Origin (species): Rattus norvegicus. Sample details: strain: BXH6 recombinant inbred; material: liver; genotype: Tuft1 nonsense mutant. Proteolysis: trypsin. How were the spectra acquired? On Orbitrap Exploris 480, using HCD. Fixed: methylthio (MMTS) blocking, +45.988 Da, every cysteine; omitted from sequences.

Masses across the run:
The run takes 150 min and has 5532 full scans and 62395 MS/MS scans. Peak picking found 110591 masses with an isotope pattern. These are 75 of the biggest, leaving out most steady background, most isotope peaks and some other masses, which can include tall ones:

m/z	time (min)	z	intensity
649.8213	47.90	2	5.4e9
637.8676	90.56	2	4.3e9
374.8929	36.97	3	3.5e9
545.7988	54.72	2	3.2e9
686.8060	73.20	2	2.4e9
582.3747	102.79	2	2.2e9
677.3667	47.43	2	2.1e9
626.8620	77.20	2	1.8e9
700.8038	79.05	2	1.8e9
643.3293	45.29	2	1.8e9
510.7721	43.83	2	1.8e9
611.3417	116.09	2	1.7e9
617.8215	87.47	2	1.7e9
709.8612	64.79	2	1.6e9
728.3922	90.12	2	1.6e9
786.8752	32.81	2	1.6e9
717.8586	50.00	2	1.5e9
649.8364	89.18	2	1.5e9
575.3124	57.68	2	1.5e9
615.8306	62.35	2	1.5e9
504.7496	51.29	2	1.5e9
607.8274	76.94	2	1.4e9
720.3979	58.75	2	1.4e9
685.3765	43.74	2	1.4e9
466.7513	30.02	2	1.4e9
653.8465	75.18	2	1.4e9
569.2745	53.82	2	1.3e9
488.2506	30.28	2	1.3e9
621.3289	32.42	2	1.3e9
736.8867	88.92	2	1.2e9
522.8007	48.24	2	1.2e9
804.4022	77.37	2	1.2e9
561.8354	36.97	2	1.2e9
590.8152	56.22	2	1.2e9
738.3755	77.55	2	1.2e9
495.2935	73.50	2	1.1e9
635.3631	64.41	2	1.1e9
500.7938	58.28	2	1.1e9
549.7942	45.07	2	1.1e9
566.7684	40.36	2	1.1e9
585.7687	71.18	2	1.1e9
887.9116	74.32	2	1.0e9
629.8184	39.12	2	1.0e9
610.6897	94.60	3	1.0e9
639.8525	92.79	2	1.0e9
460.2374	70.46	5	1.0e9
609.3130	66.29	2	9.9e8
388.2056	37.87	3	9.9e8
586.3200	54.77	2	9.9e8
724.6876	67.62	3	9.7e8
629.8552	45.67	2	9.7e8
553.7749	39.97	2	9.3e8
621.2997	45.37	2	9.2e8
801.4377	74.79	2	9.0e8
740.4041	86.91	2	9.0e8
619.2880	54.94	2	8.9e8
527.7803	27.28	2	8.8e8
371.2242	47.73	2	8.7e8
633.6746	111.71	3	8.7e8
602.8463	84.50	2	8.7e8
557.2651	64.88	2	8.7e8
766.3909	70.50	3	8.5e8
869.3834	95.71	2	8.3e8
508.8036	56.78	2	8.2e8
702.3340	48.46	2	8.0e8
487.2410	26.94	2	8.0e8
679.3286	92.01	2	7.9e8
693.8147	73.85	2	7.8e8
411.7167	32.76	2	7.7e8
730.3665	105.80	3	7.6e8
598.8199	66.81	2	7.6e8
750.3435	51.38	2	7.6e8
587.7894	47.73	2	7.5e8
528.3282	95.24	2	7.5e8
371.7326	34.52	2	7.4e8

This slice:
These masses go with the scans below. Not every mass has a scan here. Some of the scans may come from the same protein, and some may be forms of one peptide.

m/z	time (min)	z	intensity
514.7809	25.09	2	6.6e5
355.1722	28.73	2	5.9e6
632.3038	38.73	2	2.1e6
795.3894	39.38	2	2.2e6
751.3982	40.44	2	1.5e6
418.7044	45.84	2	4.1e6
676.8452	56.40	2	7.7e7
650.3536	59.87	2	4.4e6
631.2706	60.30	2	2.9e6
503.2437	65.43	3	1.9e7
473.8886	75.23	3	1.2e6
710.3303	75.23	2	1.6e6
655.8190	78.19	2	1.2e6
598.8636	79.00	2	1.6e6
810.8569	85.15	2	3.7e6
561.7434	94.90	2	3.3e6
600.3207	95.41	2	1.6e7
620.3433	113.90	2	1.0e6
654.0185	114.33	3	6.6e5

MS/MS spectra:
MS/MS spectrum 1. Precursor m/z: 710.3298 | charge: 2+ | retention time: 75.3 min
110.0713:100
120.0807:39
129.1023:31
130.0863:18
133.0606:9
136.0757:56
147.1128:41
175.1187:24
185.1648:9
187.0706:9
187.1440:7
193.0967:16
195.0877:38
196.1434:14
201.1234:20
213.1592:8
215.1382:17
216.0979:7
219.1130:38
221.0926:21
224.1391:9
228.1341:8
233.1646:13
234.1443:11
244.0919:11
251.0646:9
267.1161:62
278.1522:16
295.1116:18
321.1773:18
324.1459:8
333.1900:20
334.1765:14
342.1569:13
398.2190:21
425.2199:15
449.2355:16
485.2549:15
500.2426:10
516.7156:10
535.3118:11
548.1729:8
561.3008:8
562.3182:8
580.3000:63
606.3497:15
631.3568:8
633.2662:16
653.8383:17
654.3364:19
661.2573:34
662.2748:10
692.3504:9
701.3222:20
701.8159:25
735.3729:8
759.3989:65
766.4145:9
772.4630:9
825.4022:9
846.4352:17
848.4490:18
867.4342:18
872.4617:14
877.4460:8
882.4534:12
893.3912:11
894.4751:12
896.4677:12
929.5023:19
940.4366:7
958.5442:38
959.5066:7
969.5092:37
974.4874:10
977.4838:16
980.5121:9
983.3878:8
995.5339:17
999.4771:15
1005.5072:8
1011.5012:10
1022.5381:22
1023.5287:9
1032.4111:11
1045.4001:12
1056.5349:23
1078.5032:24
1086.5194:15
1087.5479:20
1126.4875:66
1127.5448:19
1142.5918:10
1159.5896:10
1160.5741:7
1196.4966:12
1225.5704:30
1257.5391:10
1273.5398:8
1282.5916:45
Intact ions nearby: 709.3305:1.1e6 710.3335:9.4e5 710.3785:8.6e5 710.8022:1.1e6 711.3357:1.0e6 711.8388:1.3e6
Peaks accounted for: imm(H) at 110.0713; y7 at 759.3989; y12 at 1282.5916; imm(F) at 120.0807; b2 at 195.0877; b6 at 661.2573; y11 at 1225.5704; parent-NH3²⁺ at 701.8159; y10 at 1078.5032; y1 at 175.1187; y3 at 333.1900; parent-H2O²⁺ at 701.3222; y9 at 929.5023; a6 at 633.2662; b3 at 342.1569; b5 at 548.1729; b3-H2O at 324.1459
Peptide: HGFCGIPITDTGR (very strong, 99%)
Probable co-eluting peptide: IFHQQLEVFMK (2+, m/z 710.38): y1 at 147.1128; y2 at 278.1522; b3 at 398.2190; y3 at 425.2199; b5 at 654.3364; y6 at 766.4145; y7 at 894.4751; b7 at 896.4677; b8 at 995.5339; y8 at 1022.5381; b9 at 1142.5918; y9 at 1159.5896

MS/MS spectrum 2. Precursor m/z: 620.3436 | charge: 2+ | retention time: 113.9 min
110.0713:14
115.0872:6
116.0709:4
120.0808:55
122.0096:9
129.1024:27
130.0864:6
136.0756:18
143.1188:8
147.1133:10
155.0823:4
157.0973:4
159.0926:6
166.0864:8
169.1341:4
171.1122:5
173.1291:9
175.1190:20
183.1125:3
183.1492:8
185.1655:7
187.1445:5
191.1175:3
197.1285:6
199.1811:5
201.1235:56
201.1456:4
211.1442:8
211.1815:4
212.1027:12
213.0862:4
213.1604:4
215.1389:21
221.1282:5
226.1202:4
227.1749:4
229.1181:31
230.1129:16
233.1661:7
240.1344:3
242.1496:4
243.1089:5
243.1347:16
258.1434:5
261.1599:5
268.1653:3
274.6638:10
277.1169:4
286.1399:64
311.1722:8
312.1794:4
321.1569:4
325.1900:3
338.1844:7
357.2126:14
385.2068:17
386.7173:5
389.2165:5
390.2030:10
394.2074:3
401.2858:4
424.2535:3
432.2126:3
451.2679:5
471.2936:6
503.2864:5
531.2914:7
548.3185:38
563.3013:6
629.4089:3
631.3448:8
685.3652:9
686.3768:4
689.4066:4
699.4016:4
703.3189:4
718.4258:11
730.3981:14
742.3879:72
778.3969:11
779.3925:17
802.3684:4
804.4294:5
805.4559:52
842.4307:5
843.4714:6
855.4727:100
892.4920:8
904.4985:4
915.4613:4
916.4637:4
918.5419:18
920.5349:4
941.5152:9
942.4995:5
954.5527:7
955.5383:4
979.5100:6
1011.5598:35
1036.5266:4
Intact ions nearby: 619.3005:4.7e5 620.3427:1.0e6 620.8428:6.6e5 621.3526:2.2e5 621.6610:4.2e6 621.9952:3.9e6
Peaks accounted for: y7 at 855.4727; y6 at 742.3879; b3 at 286.1399; a2 at 201.1235; imm(F) at 120.0808; y9 at 1011.5598; b2 at 229.1181; internal-GV-CO at 129.1024; y1 at 175.1190; imm(Y) at 136.0756; b4 at 385.2068; a4 at 357.2126; y5 at 685.3652; internal-LG-CO at 143.1188; internal-VL-CO at 185.1655; y8 at 954.5527; y2 at 338.1844; internal-FI-CO at 233.1661; internal-FI at 261.1599; internal-LG at 171.1122; a3 at 258.1434; y3 at 451.2679; internal-GV at 157.0973; internal-VL at 213.1604; y2-NH3 at 321.1569
Peptide: DLGVLGSFIYR (very strong, 99%)

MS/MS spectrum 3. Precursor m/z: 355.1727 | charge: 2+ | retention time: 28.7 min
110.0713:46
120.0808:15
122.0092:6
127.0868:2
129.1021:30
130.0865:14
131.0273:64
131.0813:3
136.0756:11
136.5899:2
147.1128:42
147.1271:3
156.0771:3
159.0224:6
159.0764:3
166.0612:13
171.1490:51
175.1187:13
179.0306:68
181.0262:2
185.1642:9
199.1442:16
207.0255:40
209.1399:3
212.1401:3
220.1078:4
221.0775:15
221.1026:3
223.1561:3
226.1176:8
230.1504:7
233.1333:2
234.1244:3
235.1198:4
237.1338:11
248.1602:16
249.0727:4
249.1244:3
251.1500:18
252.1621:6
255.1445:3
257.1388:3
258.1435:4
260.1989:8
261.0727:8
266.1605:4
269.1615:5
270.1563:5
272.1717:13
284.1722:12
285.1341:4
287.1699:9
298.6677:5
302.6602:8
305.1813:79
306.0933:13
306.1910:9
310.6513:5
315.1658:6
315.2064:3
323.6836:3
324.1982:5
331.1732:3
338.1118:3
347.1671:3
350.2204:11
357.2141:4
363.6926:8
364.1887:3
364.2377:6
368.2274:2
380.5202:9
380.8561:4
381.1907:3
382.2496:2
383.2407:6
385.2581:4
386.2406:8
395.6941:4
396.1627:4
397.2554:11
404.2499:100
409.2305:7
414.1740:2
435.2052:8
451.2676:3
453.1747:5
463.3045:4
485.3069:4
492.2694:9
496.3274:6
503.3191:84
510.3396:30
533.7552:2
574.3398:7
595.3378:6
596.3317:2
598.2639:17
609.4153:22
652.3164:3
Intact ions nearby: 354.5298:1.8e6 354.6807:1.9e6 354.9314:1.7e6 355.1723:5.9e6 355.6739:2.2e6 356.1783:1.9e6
Peaks accounted for: y4 at 404.2499; y5 at 503.3191; y3 at 305.1813; a2 at 179.0306; internal-VV-CO at 171.1490; y1 at 147.1128; b2 at 207.0255; y1-H2O at 129.1021; y2 at 248.1602; internal-VV at 199.1442; internal-CV-CO at 221.0775; y1-NH3 at 130.0865; b3 at 306.0933; y3-H2O at 287.1699; y4-H2O at 386.2406; y2-H2O at 230.1504; y5²⁺ at 252.1621; y5-H2O at 485.3069; internal-CV at 249.0727; internal-VVGT at 357.2141; internal-VGT at 258.1435; internal-GT at 159.0764; internal-GT-CO at 131.0813; y6 at 652.3164
Peptide: GCVVGTK (very strong, 99%)

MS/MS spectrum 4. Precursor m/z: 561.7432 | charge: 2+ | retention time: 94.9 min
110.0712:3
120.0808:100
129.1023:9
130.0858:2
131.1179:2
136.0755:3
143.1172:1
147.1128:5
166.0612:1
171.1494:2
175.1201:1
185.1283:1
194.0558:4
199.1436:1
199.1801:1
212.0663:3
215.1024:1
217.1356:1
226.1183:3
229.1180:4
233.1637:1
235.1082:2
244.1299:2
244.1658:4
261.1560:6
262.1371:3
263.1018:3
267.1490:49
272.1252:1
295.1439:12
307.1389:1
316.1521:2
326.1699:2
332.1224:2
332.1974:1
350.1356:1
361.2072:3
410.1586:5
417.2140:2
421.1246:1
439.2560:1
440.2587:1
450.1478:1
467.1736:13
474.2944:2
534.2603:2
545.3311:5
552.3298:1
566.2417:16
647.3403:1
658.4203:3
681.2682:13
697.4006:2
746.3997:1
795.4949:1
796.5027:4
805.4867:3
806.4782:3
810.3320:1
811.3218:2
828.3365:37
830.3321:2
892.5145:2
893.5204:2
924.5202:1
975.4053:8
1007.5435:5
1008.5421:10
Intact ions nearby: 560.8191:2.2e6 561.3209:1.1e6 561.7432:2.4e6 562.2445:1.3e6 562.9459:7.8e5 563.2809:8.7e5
Peaks accounted for: imm(F) at 120.0808; a2 at 267.1490; y7 at 828.3365; y5 at 566.2417; y4 at 467.1736; y6 at 681.2682; b2 at 295.1439; y1-H2O at 129.1023; y8 at 975.4053; y2 at 261.1560; y1 at 147.1128; internal-FD at 263.1018; y2-NH3 at 244.1299; y1-NH3 at 130.0858; internal-FD-CO at 235.1082; internal-DVG at 272.1252; y7-H2O at 810.3320; y4-NH3 at 450.1478; internal-DV at 215.1024
Peptide: FFFDVGCNK (very strong, 99%)

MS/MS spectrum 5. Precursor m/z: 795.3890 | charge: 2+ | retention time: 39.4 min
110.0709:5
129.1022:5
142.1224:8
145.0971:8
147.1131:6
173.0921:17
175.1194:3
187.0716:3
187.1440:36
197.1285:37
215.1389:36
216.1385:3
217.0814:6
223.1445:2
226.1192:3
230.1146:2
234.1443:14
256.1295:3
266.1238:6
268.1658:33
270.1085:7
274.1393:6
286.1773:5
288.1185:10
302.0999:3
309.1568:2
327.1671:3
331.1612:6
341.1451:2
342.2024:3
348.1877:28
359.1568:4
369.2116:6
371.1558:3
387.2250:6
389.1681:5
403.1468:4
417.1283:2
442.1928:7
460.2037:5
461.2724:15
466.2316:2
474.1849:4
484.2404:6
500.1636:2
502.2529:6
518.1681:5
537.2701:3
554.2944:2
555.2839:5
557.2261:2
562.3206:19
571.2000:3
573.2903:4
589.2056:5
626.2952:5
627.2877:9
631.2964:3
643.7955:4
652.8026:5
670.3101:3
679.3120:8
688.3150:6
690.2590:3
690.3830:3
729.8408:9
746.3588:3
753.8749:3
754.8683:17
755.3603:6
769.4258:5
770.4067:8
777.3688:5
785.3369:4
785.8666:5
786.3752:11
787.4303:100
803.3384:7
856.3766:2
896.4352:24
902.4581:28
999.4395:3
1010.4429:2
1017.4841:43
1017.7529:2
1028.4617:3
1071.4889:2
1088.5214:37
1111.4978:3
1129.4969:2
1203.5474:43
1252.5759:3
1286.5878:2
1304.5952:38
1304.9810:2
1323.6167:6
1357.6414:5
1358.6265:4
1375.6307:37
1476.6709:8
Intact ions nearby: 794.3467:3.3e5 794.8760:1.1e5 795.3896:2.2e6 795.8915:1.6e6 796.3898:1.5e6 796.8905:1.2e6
Peaks accounted for: y7 at 787.4303; y9 at 1017.4841; y11 at 1203.5474; y12 at 1304.5952; b2-H2O at 197.1285; y13 at 1375.6307; y10 at 1088.5214; a2 at 187.1440; b2 at 215.1389; b3-H2O at 268.1658; y8 at 902.4581; y3 at 348.1877; y5 at 562.3206; internal-TA at 173.0921; y4 at 461.2724; y2 at 234.1443; parent-H2O²⁺ at 786.3752; internal-ATD at 288.1185; y14-H2O²⁺ at 729.8408; internal-TA-CO at 145.0971; y14 at 1476.6709; y13-H2O²⁺ at 679.3120; y7-NH3 at 770.4067; internal-DPQT at 442.1928; b8 at 803.3384; internal-ATD-H2O at 270.1085; b5 at 502.2529; y1 at 147.1131; b5-H2O at 484.2404; b4 at 387.2250; internal-TAT at 274.1393; internal-TD at 217.0814; y3-NH3 at 331.1612; b7 at 688.3150; b4-H2O at 369.2116; y7-H2O at 769.4258; b6-H2O at 555.2839; y1-H2O at 129.1022; y12²⁺ at 652.8026; b3 at 286.1773; internal-TATD at 389.1681; internal-TDAD at 403.1468; internal-ATDA at 359.1568; b6 at 573.2903; y12-H2O²⁺ at 643.7955; b8-H2O at 785.3369; internal-DA at 187.0716; internal-PQ at 226.1192; b7-H2O at 670.3101; b10 at 1028.4617; b11-H2O at 1111.4978; internal-TAT-H2O at 256.1295; y6 at 690.3830; internal-PQT at 327.1671; internal-DAD at 302.0999; internal-DPQ at 341.1451; internal-PQT-H2O at 309.1568; y12-H2O at 1286.5878; b10-H2O at 1010.4429; y10-NH3 at 1071.4889; internal-DADD at 417.1283; internal-PQTLN at 554.2944; b11 at 1129.4969; internal-QT at 230.1146
Peptide: ITATDADDPQTLNSK (very strong, 99%)

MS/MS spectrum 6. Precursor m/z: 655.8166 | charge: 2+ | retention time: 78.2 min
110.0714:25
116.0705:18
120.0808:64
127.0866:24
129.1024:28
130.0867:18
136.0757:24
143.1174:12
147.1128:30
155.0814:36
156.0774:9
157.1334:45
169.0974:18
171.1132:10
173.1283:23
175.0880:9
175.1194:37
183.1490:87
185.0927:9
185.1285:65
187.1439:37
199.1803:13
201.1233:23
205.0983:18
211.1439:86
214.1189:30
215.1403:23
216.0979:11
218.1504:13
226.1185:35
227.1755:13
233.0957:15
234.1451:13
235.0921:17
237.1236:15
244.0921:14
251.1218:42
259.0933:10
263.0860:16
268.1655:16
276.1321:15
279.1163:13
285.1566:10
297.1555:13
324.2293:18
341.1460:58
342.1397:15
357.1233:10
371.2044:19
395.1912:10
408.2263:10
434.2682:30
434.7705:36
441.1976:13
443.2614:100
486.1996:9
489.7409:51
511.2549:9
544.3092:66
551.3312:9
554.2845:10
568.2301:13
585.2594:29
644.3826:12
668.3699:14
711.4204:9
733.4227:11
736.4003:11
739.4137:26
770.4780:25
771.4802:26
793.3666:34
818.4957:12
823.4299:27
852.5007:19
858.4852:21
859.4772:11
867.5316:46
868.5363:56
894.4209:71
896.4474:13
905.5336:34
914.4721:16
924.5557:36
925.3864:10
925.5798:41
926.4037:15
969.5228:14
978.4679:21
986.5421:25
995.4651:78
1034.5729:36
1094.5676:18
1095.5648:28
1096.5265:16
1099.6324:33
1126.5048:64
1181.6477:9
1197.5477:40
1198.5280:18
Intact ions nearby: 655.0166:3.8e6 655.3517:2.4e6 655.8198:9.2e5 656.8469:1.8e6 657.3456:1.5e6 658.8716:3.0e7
Peaks accounted for: y8 at 995.4651; y7 at 894.4209; b2 at 185.1285; y9 at 1126.5048; a2 at 157.1334; y10 at 1197.5477; y1 at 175.1194; y6 at 793.3666; y5 at 644.3826
Peptide: IAMTTCEQIVR (very strong, 99%)
Probable co-eluting peptide: VNAGDQPGADLGPLITPQAK (3+, m/z 654.68): y1 at 147.1128; b2 at 214.1189; y2 at 218.1504; b3 at 285.1566; y4 at 443.2614; y5 at 544.3092; b6 at 585.2594; y7 at 770.4780; y8 at 867.5316; y9 at 924.5557

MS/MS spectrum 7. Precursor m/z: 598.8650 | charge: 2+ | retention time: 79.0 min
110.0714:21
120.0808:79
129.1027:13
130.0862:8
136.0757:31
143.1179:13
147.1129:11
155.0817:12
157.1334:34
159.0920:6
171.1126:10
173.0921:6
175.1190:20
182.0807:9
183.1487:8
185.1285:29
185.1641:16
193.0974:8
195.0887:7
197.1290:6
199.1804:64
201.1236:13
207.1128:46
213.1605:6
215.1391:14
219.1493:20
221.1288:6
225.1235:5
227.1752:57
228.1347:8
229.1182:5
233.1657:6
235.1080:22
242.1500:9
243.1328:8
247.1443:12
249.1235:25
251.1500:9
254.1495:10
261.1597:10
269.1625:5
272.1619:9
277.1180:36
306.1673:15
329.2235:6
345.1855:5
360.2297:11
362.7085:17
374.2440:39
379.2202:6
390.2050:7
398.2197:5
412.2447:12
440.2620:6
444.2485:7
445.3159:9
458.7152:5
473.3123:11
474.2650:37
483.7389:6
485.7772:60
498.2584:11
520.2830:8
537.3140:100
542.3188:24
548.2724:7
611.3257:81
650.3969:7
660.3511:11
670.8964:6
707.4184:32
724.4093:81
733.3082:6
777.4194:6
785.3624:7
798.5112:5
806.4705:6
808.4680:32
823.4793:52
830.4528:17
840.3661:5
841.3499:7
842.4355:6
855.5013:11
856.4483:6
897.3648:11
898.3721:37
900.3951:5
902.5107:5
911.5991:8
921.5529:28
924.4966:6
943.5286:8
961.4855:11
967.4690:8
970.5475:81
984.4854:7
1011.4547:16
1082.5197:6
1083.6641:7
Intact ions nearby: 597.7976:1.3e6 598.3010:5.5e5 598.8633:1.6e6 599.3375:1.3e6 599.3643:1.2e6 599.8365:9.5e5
Peaks accounted for: y5 at 611.3257; y8 at 970.5475; y6 at 724.4093; imm(F) at 120.0808; a2 at 199.1804; y8²⁺ at 485.7772; b2 at 227.1752; y7 at 823.4793; b3 at 374.2440; y4 at 474.2650; y9²⁺ at 542.3188; imm(H) at 110.0714; y1 at 175.1190; internal-FV-CO at 219.1493; y6²⁺ at 362.7085; internal-VL-CO at 185.1641; y5²⁺ at 306.1673; internal-LE-CO at 215.1391; internal-GL-CO at 143.1179; y7²⁺ at 412.2447; internal-FV at 247.1443; internal-LFV at 360.2297; b4 at 473.3123; internal-GL at 171.1126; internal-LF at 261.1597; internal-LH at 251.1500; a4 at 445.3159; internal-LE at 243.1328; internal-HG at 195.0887; internal-VL at 213.1605; internal-LF-CO at 233.1657; internal-LE-H2O at 225.1235
Peptide: LLFVLHGLER (very strong, 99%)

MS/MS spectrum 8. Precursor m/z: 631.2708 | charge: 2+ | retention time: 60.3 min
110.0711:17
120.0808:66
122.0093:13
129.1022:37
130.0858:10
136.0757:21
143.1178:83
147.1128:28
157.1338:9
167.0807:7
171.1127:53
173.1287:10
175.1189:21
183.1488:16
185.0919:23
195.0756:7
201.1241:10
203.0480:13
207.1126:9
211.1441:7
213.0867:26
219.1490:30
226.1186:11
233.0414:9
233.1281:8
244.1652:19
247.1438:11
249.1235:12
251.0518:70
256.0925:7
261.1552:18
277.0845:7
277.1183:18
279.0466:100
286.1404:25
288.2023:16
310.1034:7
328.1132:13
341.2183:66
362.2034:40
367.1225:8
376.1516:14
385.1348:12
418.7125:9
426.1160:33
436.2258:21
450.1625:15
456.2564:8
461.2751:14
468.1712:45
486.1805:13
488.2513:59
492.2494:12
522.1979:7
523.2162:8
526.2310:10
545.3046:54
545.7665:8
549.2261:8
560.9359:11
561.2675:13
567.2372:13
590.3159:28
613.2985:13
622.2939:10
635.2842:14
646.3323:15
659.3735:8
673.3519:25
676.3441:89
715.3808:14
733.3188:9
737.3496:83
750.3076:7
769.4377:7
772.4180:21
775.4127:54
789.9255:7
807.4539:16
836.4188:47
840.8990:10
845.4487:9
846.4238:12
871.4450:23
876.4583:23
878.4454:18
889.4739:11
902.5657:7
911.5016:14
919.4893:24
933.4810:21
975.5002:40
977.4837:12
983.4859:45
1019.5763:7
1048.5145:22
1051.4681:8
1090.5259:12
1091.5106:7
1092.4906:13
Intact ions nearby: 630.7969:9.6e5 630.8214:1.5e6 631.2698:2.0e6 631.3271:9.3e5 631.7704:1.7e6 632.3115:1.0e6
Peaks accounted for: b2 at 279.0466; y6 at 737.3496; a2 at 251.0518; imm(F) at 120.0808; y7 at 836.4188; y8 at 983.4859; y3 at 362.2034; y1-H2O at 129.1022; b3 at 426.1160; y5 at 590.3159; y1 at 147.1128; y6-CH4SO at 673.3519; y8-CH4SO at 919.4893; y7-CH4SO at 772.4180; y2 at 261.1552; y4 at 461.2751; internal-VM[+15.9949]E at 376.1516; a1 at 122.0093; y8²⁺ at 492.2494; y1-NH3 at 130.0858; y7²⁺ at 418.7125
Peptide: CEFVM[+15.9949]EVTNK (very strong, 99%)
Probable co-eluting peptide: GLDPYNM[+15.9949]LPPK (2+, m/z 630.82): b2 at 171.1127; y2 at 244.1652; b3 at 286.1404; y3 at 341.2183; y6 at 715.3808; y7 at 878.4454; y8 at 975.5002; y9 at 1090.5259

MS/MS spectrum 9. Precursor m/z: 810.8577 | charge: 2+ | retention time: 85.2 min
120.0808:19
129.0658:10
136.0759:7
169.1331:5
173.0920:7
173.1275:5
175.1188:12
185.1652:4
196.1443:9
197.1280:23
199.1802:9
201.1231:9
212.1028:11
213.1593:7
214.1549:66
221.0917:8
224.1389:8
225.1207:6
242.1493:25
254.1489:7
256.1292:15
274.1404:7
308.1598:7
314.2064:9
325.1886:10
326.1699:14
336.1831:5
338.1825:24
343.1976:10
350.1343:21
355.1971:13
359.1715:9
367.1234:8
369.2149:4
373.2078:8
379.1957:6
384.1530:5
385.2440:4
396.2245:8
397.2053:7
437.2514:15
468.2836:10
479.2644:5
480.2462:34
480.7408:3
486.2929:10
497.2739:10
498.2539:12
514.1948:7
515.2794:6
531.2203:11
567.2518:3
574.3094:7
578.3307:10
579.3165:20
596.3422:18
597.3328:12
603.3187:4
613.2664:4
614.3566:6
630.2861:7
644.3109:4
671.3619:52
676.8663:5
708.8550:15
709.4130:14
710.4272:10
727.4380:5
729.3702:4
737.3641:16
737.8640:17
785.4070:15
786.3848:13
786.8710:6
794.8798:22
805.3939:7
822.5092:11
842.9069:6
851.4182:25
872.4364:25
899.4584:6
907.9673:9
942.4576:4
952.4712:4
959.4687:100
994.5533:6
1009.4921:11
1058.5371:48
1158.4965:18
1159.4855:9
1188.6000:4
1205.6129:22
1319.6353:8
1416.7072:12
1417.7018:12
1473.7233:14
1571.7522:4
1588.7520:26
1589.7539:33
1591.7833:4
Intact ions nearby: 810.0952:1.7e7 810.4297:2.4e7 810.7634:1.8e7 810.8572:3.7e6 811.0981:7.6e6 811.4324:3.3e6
Peaks accounted for: b3 at 350.1343; imm(F) at 120.0808; y10 at 1158.4965; y9 at 1009.4921; b2 at 221.0917; imm(Y) at 136.0759; y8 at 952.4712
Peptide: YGEICGFSDTNLQK (strong, 90%)

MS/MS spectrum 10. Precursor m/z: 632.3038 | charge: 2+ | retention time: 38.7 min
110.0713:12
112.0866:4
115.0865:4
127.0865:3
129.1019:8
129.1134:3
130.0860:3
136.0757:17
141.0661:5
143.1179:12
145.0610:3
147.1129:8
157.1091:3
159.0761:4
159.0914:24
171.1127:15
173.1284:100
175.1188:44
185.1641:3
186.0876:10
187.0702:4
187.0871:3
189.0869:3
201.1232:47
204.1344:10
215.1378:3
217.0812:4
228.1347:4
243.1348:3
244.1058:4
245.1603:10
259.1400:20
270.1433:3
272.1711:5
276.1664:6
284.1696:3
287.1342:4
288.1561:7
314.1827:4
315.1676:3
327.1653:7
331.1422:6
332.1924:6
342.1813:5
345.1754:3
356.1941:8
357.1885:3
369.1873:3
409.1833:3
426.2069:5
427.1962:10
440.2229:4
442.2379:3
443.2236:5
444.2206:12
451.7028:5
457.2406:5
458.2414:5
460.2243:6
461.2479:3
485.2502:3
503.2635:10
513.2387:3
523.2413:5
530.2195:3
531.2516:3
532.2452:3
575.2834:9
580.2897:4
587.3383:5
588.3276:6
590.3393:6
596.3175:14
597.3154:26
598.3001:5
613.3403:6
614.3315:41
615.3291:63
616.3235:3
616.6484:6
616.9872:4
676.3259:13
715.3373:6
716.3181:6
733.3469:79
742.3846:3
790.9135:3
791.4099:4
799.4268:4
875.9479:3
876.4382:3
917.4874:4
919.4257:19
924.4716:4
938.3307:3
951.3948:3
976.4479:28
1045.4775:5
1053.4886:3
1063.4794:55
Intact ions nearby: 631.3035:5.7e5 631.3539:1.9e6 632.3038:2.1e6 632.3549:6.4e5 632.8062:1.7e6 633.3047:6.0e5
Peaks accounted for: a2 at 173.1284; y7 at 733.3469; y10 at 1063.4794; b2 at 201.1232; y9 at 976.4479; imm(W) at 159.0914; y8 at 919.4257; y6 at 676.3259; internal-LSGW at 444.2206; internal-QG at 186.0876; y2 at 204.1344; a5 at 503.2635; y5 at 575.2834; y1 at 147.1129; y1-H2O at 129.1019; b3 at 288.1561; b4-H2O at 327.1653; y7-H2O at 715.3373; y3 at 332.1924; internal-SGW at 331.1422; y7-NH3 at 716.3181; y10-H2O at 1045.4775; y10-H2O²⁺ at 523.2413; y8-NH3²⁺ at 451.7028; internal-GT-H2O at 141.0661; y4-NH3 at 443.2236; internal-GT at 159.0761; y3-H2O at 314.1827; internal-TD at 217.0812; internal-GW at 244.1058; internal-TD-CO at 189.0869; y1-NH3 at 130.0860; b4 at 345.1754; y10²⁺ at 532.2452; y3-NH3 at 315.1676; y4-H2O at 442.2379; b5 at 531.2516; b3-H2O at 270.1433; internal-SG at 145.0610
Peptide: SLSGWGTDQQGK (very strong, 99%)

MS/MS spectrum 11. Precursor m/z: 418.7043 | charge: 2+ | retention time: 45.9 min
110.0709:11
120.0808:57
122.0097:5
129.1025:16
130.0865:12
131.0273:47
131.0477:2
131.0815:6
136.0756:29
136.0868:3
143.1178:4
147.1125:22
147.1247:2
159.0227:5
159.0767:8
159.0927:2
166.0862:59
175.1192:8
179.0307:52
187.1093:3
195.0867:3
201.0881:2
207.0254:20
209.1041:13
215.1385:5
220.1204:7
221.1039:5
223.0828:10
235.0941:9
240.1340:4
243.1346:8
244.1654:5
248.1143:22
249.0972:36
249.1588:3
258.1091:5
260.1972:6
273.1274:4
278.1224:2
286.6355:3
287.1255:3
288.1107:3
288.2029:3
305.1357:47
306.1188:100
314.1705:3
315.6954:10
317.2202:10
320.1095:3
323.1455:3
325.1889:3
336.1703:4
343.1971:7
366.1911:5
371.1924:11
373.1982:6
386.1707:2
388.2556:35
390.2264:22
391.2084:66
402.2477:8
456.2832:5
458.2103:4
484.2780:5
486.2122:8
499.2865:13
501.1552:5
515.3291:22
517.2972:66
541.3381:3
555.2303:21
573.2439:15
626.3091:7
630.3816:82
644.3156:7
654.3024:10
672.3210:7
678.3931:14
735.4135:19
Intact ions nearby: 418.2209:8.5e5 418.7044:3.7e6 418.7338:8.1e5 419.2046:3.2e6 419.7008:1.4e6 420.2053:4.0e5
Peaks accounted for: y6 at 630.3816; y5 at 517.2972; a2 at 179.0307; y4 at 388.2556; y1 at 147.1125; b2 at 207.0254; y1-H2O at 129.1025; y5-H2O at 499.2865; y1-NH3 at 130.0865; internal-LEAG at 371.1924; y6²⁺ at 315.6954; y3 at 317.2202; y2 at 260.1972; internal-EAG at 258.1091; internal-LEA at 314.1705; b3 at 320.1095
Peptide: GCLEAGIK (very strong, 99%)

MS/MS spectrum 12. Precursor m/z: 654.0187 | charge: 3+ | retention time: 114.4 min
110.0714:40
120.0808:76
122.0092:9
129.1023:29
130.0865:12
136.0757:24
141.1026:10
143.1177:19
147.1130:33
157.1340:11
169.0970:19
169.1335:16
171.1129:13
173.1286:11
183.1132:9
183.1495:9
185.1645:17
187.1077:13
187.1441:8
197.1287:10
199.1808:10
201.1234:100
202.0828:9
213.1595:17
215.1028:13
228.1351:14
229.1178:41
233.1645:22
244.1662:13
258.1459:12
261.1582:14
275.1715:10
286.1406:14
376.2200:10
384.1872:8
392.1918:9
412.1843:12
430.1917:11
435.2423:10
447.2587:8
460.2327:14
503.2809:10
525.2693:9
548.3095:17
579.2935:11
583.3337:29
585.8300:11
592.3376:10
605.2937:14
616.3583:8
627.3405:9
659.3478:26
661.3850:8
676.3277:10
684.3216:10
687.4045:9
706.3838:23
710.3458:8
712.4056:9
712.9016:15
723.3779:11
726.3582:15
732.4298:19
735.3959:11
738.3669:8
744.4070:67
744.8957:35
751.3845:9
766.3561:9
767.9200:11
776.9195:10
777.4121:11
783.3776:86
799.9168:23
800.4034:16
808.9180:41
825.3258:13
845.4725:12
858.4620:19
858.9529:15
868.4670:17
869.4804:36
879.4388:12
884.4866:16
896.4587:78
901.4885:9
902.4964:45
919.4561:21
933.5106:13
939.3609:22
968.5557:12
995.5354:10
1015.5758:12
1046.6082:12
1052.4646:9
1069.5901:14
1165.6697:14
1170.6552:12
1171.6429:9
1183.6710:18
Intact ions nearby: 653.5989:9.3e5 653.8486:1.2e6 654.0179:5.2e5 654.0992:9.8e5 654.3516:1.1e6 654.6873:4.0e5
Peaks accounted for: a2 at 201.1234; imm(F) at 120.0808; y9 at 902.4964; b2 at 229.1178; y1 at 147.1130; y1-H2O at 129.1023; y12-H2O²⁺ at 583.3337; y12 at 1183.6710; y9-H2O at 884.4866; y11-NH3 at 1069.5901; y12-H2O at 1165.6697; y1-NH3 at 130.0865; y10 at 1015.5758; b4-H2O at 412.1843; y2-H2O at 258.1459; y8 at 845.4725; b4 at 430.1917; y4 at 503.2809; y12²⁺ at 592.3376; b5-H2O at 525.2693; y6 at 687.4045; y5 at 616.3583
Peptide: DINSISFPALGTGAINLEK (very strong, 99%)

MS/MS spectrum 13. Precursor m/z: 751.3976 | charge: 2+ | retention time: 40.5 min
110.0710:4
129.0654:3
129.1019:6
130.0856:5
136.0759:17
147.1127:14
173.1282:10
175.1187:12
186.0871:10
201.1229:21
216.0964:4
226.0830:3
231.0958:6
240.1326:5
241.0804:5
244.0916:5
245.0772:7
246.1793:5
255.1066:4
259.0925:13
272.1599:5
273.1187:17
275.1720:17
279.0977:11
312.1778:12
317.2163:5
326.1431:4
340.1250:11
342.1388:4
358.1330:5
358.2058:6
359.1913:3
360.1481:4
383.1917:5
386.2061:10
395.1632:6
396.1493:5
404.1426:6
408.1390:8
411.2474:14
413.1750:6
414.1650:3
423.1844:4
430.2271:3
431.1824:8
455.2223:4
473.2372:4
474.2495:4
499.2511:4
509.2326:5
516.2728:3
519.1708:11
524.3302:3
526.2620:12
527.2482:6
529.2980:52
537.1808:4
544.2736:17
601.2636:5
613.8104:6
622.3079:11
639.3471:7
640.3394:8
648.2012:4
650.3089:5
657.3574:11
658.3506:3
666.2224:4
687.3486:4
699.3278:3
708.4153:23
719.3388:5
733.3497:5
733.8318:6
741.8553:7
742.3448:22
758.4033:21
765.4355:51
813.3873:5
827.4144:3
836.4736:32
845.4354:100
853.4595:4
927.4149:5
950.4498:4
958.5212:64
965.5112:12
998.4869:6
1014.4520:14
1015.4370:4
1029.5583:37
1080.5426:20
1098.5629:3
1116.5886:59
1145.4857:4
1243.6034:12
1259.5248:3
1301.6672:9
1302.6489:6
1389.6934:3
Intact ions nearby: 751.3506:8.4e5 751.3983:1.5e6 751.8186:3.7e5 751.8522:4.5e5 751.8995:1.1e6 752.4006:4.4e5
Peaks accounted for: b9 at 845.4354; y9 at 958.5212; y11 at 1116.5886; y5 at 529.2980; y10 at 1029.5583; y7 at 758.4033; b2 at 201.1229; internal-SGQ at 273.1187; b6 at 544.2736; y1 at 147.1127; b6-H2O at 526.2620; b7 at 657.3574; b4 at 386.2061; a2 at 173.1282; internal-GQ at 186.0871; y13 at 1301.6672; b7-H2O at 639.3471; y1-H2O at 129.1019; b6-NH3 at 527.2482; a4 at 358.2058; y2 at 246.1793; internal-PDAV at 383.1917; y1-NH3 at 130.0856; y3 at 317.2163; internal-SAI at 272.1599; b3-H2O at 240.1326; b5-H2O at 455.2223; internal-QS at 216.0964; internal-SGQS at 360.1481; internal-SGQ-H2O at 255.1066; b5 at 473.2372; internal-SAIS at 359.1913; internal-ISTQ at 430.2271
Peptide: LSGQSAISTQPDAVK (very strong, 99%)

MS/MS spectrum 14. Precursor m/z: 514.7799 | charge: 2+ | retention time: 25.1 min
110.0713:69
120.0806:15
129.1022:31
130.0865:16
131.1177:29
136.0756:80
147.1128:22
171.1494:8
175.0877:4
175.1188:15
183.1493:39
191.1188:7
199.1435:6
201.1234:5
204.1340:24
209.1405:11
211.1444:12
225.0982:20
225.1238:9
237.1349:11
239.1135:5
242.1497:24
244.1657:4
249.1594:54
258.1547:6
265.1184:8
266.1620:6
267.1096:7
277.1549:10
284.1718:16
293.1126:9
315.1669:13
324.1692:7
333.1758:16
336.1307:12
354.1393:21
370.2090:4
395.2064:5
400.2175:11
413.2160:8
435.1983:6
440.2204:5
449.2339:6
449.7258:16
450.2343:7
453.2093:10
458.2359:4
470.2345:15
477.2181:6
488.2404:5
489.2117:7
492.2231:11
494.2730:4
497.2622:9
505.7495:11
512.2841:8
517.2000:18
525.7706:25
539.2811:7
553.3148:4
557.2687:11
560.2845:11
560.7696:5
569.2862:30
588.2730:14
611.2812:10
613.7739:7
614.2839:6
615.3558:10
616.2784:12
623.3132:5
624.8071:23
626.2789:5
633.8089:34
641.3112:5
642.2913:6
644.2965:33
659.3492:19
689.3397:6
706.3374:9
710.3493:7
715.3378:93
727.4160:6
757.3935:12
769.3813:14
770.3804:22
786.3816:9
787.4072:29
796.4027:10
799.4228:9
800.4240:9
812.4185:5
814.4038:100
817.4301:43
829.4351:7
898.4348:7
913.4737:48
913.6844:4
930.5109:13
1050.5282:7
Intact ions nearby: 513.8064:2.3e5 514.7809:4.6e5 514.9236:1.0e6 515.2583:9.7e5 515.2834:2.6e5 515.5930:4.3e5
Peaks accounted for: imm(H) at 110.0713; y1-H2O at 129.1022; y6 at 787.4072; b2 at 242.1497; y1 at 147.1128; y6-NH3 at 770.3804; y5 at 659.3492; y2 at 284.1718; y1-NH3 at 130.0865; y7-NH3²⁺ at 449.7258; imm(F) at 120.0806; b2-NH3 at 225.1238; y3 at 413.2160; y4 at 512.2841; y7-NH3 at 898.4348; y7-H2O²⁺ at 449.2339; y2-H2O at 266.1620; y3-H2O at 395.2064; y4-H2O at 494.2730; y7²⁺ at 458.2359; b3 at 370.2090
Peptide: LQQFVEHK (very strong, 99%)

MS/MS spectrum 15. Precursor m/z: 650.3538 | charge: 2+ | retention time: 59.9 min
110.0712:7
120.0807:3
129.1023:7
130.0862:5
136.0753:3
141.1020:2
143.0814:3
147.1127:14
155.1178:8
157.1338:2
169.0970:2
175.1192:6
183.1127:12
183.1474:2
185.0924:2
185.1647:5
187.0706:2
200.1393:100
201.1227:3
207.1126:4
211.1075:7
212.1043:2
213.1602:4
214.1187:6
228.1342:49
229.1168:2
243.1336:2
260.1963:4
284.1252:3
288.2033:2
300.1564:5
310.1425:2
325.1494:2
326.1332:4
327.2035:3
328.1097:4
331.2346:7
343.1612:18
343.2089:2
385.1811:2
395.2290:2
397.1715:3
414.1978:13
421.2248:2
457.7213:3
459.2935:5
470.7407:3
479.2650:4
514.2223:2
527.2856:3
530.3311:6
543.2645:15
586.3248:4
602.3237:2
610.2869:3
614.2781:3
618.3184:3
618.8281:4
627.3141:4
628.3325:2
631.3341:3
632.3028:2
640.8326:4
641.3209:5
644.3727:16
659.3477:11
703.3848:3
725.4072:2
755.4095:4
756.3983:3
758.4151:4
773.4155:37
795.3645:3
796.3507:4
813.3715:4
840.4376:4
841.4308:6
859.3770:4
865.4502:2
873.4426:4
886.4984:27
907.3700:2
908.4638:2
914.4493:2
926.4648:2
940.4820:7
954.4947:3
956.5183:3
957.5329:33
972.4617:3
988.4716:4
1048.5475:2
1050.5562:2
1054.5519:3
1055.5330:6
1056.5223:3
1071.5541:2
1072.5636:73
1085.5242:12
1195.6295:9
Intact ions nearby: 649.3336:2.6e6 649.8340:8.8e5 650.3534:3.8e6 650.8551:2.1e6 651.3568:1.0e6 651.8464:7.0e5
Peaks accounted for: a2 at 200.1393; y10 at 1072.5636; b2 at 228.1342; y7 at 773.4155; y9 at 957.5329; y8 at 886.4984; b3 at 343.1612; y6 at 644.3727; y1 at 147.1127; b4 at 414.1978; y1-H2O at 129.1023; y3 at 331.2346; b2-NH3 at 211.1075; y10-NH3 at 1055.5330; y5 at 530.3311; y4 at 459.2935; internal-LDA at 300.1564; y1-NH3 at 130.0862; b3-NH3 at 326.1332; y2 at 260.1963; y7-H2O at 755.4095; b5 at 527.2856; y10-H2O at 1054.5519; b4-NH3 at 397.1715; internal-LD-CO at 201.1227; internal-LE at 243.1336; internal-NAQA at 385.1811; internal-DA at 187.0706; internal-LD at 229.1168; b3-H2O at 325.1494
Peptide: NLDALENAQAIK (very strong, 99%)

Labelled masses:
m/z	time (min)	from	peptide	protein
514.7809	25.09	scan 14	LQQFVEHK	Macf1
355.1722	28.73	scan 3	GCVVGTK	Rpl3
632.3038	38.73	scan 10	SLSGWGTDQQGK	Parp9
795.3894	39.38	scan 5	ITATDADDPQTLNSK	Dsg2
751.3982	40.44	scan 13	LSGQSAISTQPDAVK	Macf1
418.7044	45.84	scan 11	GCLEAGIK	Nlrx1
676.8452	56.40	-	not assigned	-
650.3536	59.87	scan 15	NLDALENAQAIK	Nlrx1
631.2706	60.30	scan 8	CEFVM[+15.9949]EVTNK	Ugp2
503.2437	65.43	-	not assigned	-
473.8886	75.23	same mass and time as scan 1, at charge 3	HGFCGIPITDTGR	Impdh2
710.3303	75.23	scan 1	HGFCGIPITDTGR	Impdh2
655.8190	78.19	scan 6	IAMTTCEQIVR	Cnot1
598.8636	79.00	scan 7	LLFVLHGLER	Nlrx1
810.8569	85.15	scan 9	YGEICGFSDTNLQK	Nlrx1
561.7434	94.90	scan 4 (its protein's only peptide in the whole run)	FFFDVGCNK	Purb (rests on one peptide)
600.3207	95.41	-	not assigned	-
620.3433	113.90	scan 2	DLGVLGSFIYR	Vps33a
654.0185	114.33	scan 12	DINSISFPALGTGAINLEK	Parp9

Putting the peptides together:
- Scans 7, 9, 11 and 15: 4 peptides of NLR family member X1 (Nlrx1, Q5FVQ8). These scans cover residues 235-244, 304-317, 449-456 and 646-657 of its 973 residues.
- Scans 10 and 12: 2 peptides of Poly (ADP-ribose) polymerase family, member 9 (Parp9, A0A8I6AD67). These scans cover residues 490-508 and 693-704 of its 930 residues.
- Scans 13 and 14: 2 peptides of Microtubule-actin cross-linking factor 1 (Macf1, D3ZHV2). These scans cover residues 2166-2173 and 2644-2658 of its 5430 residues.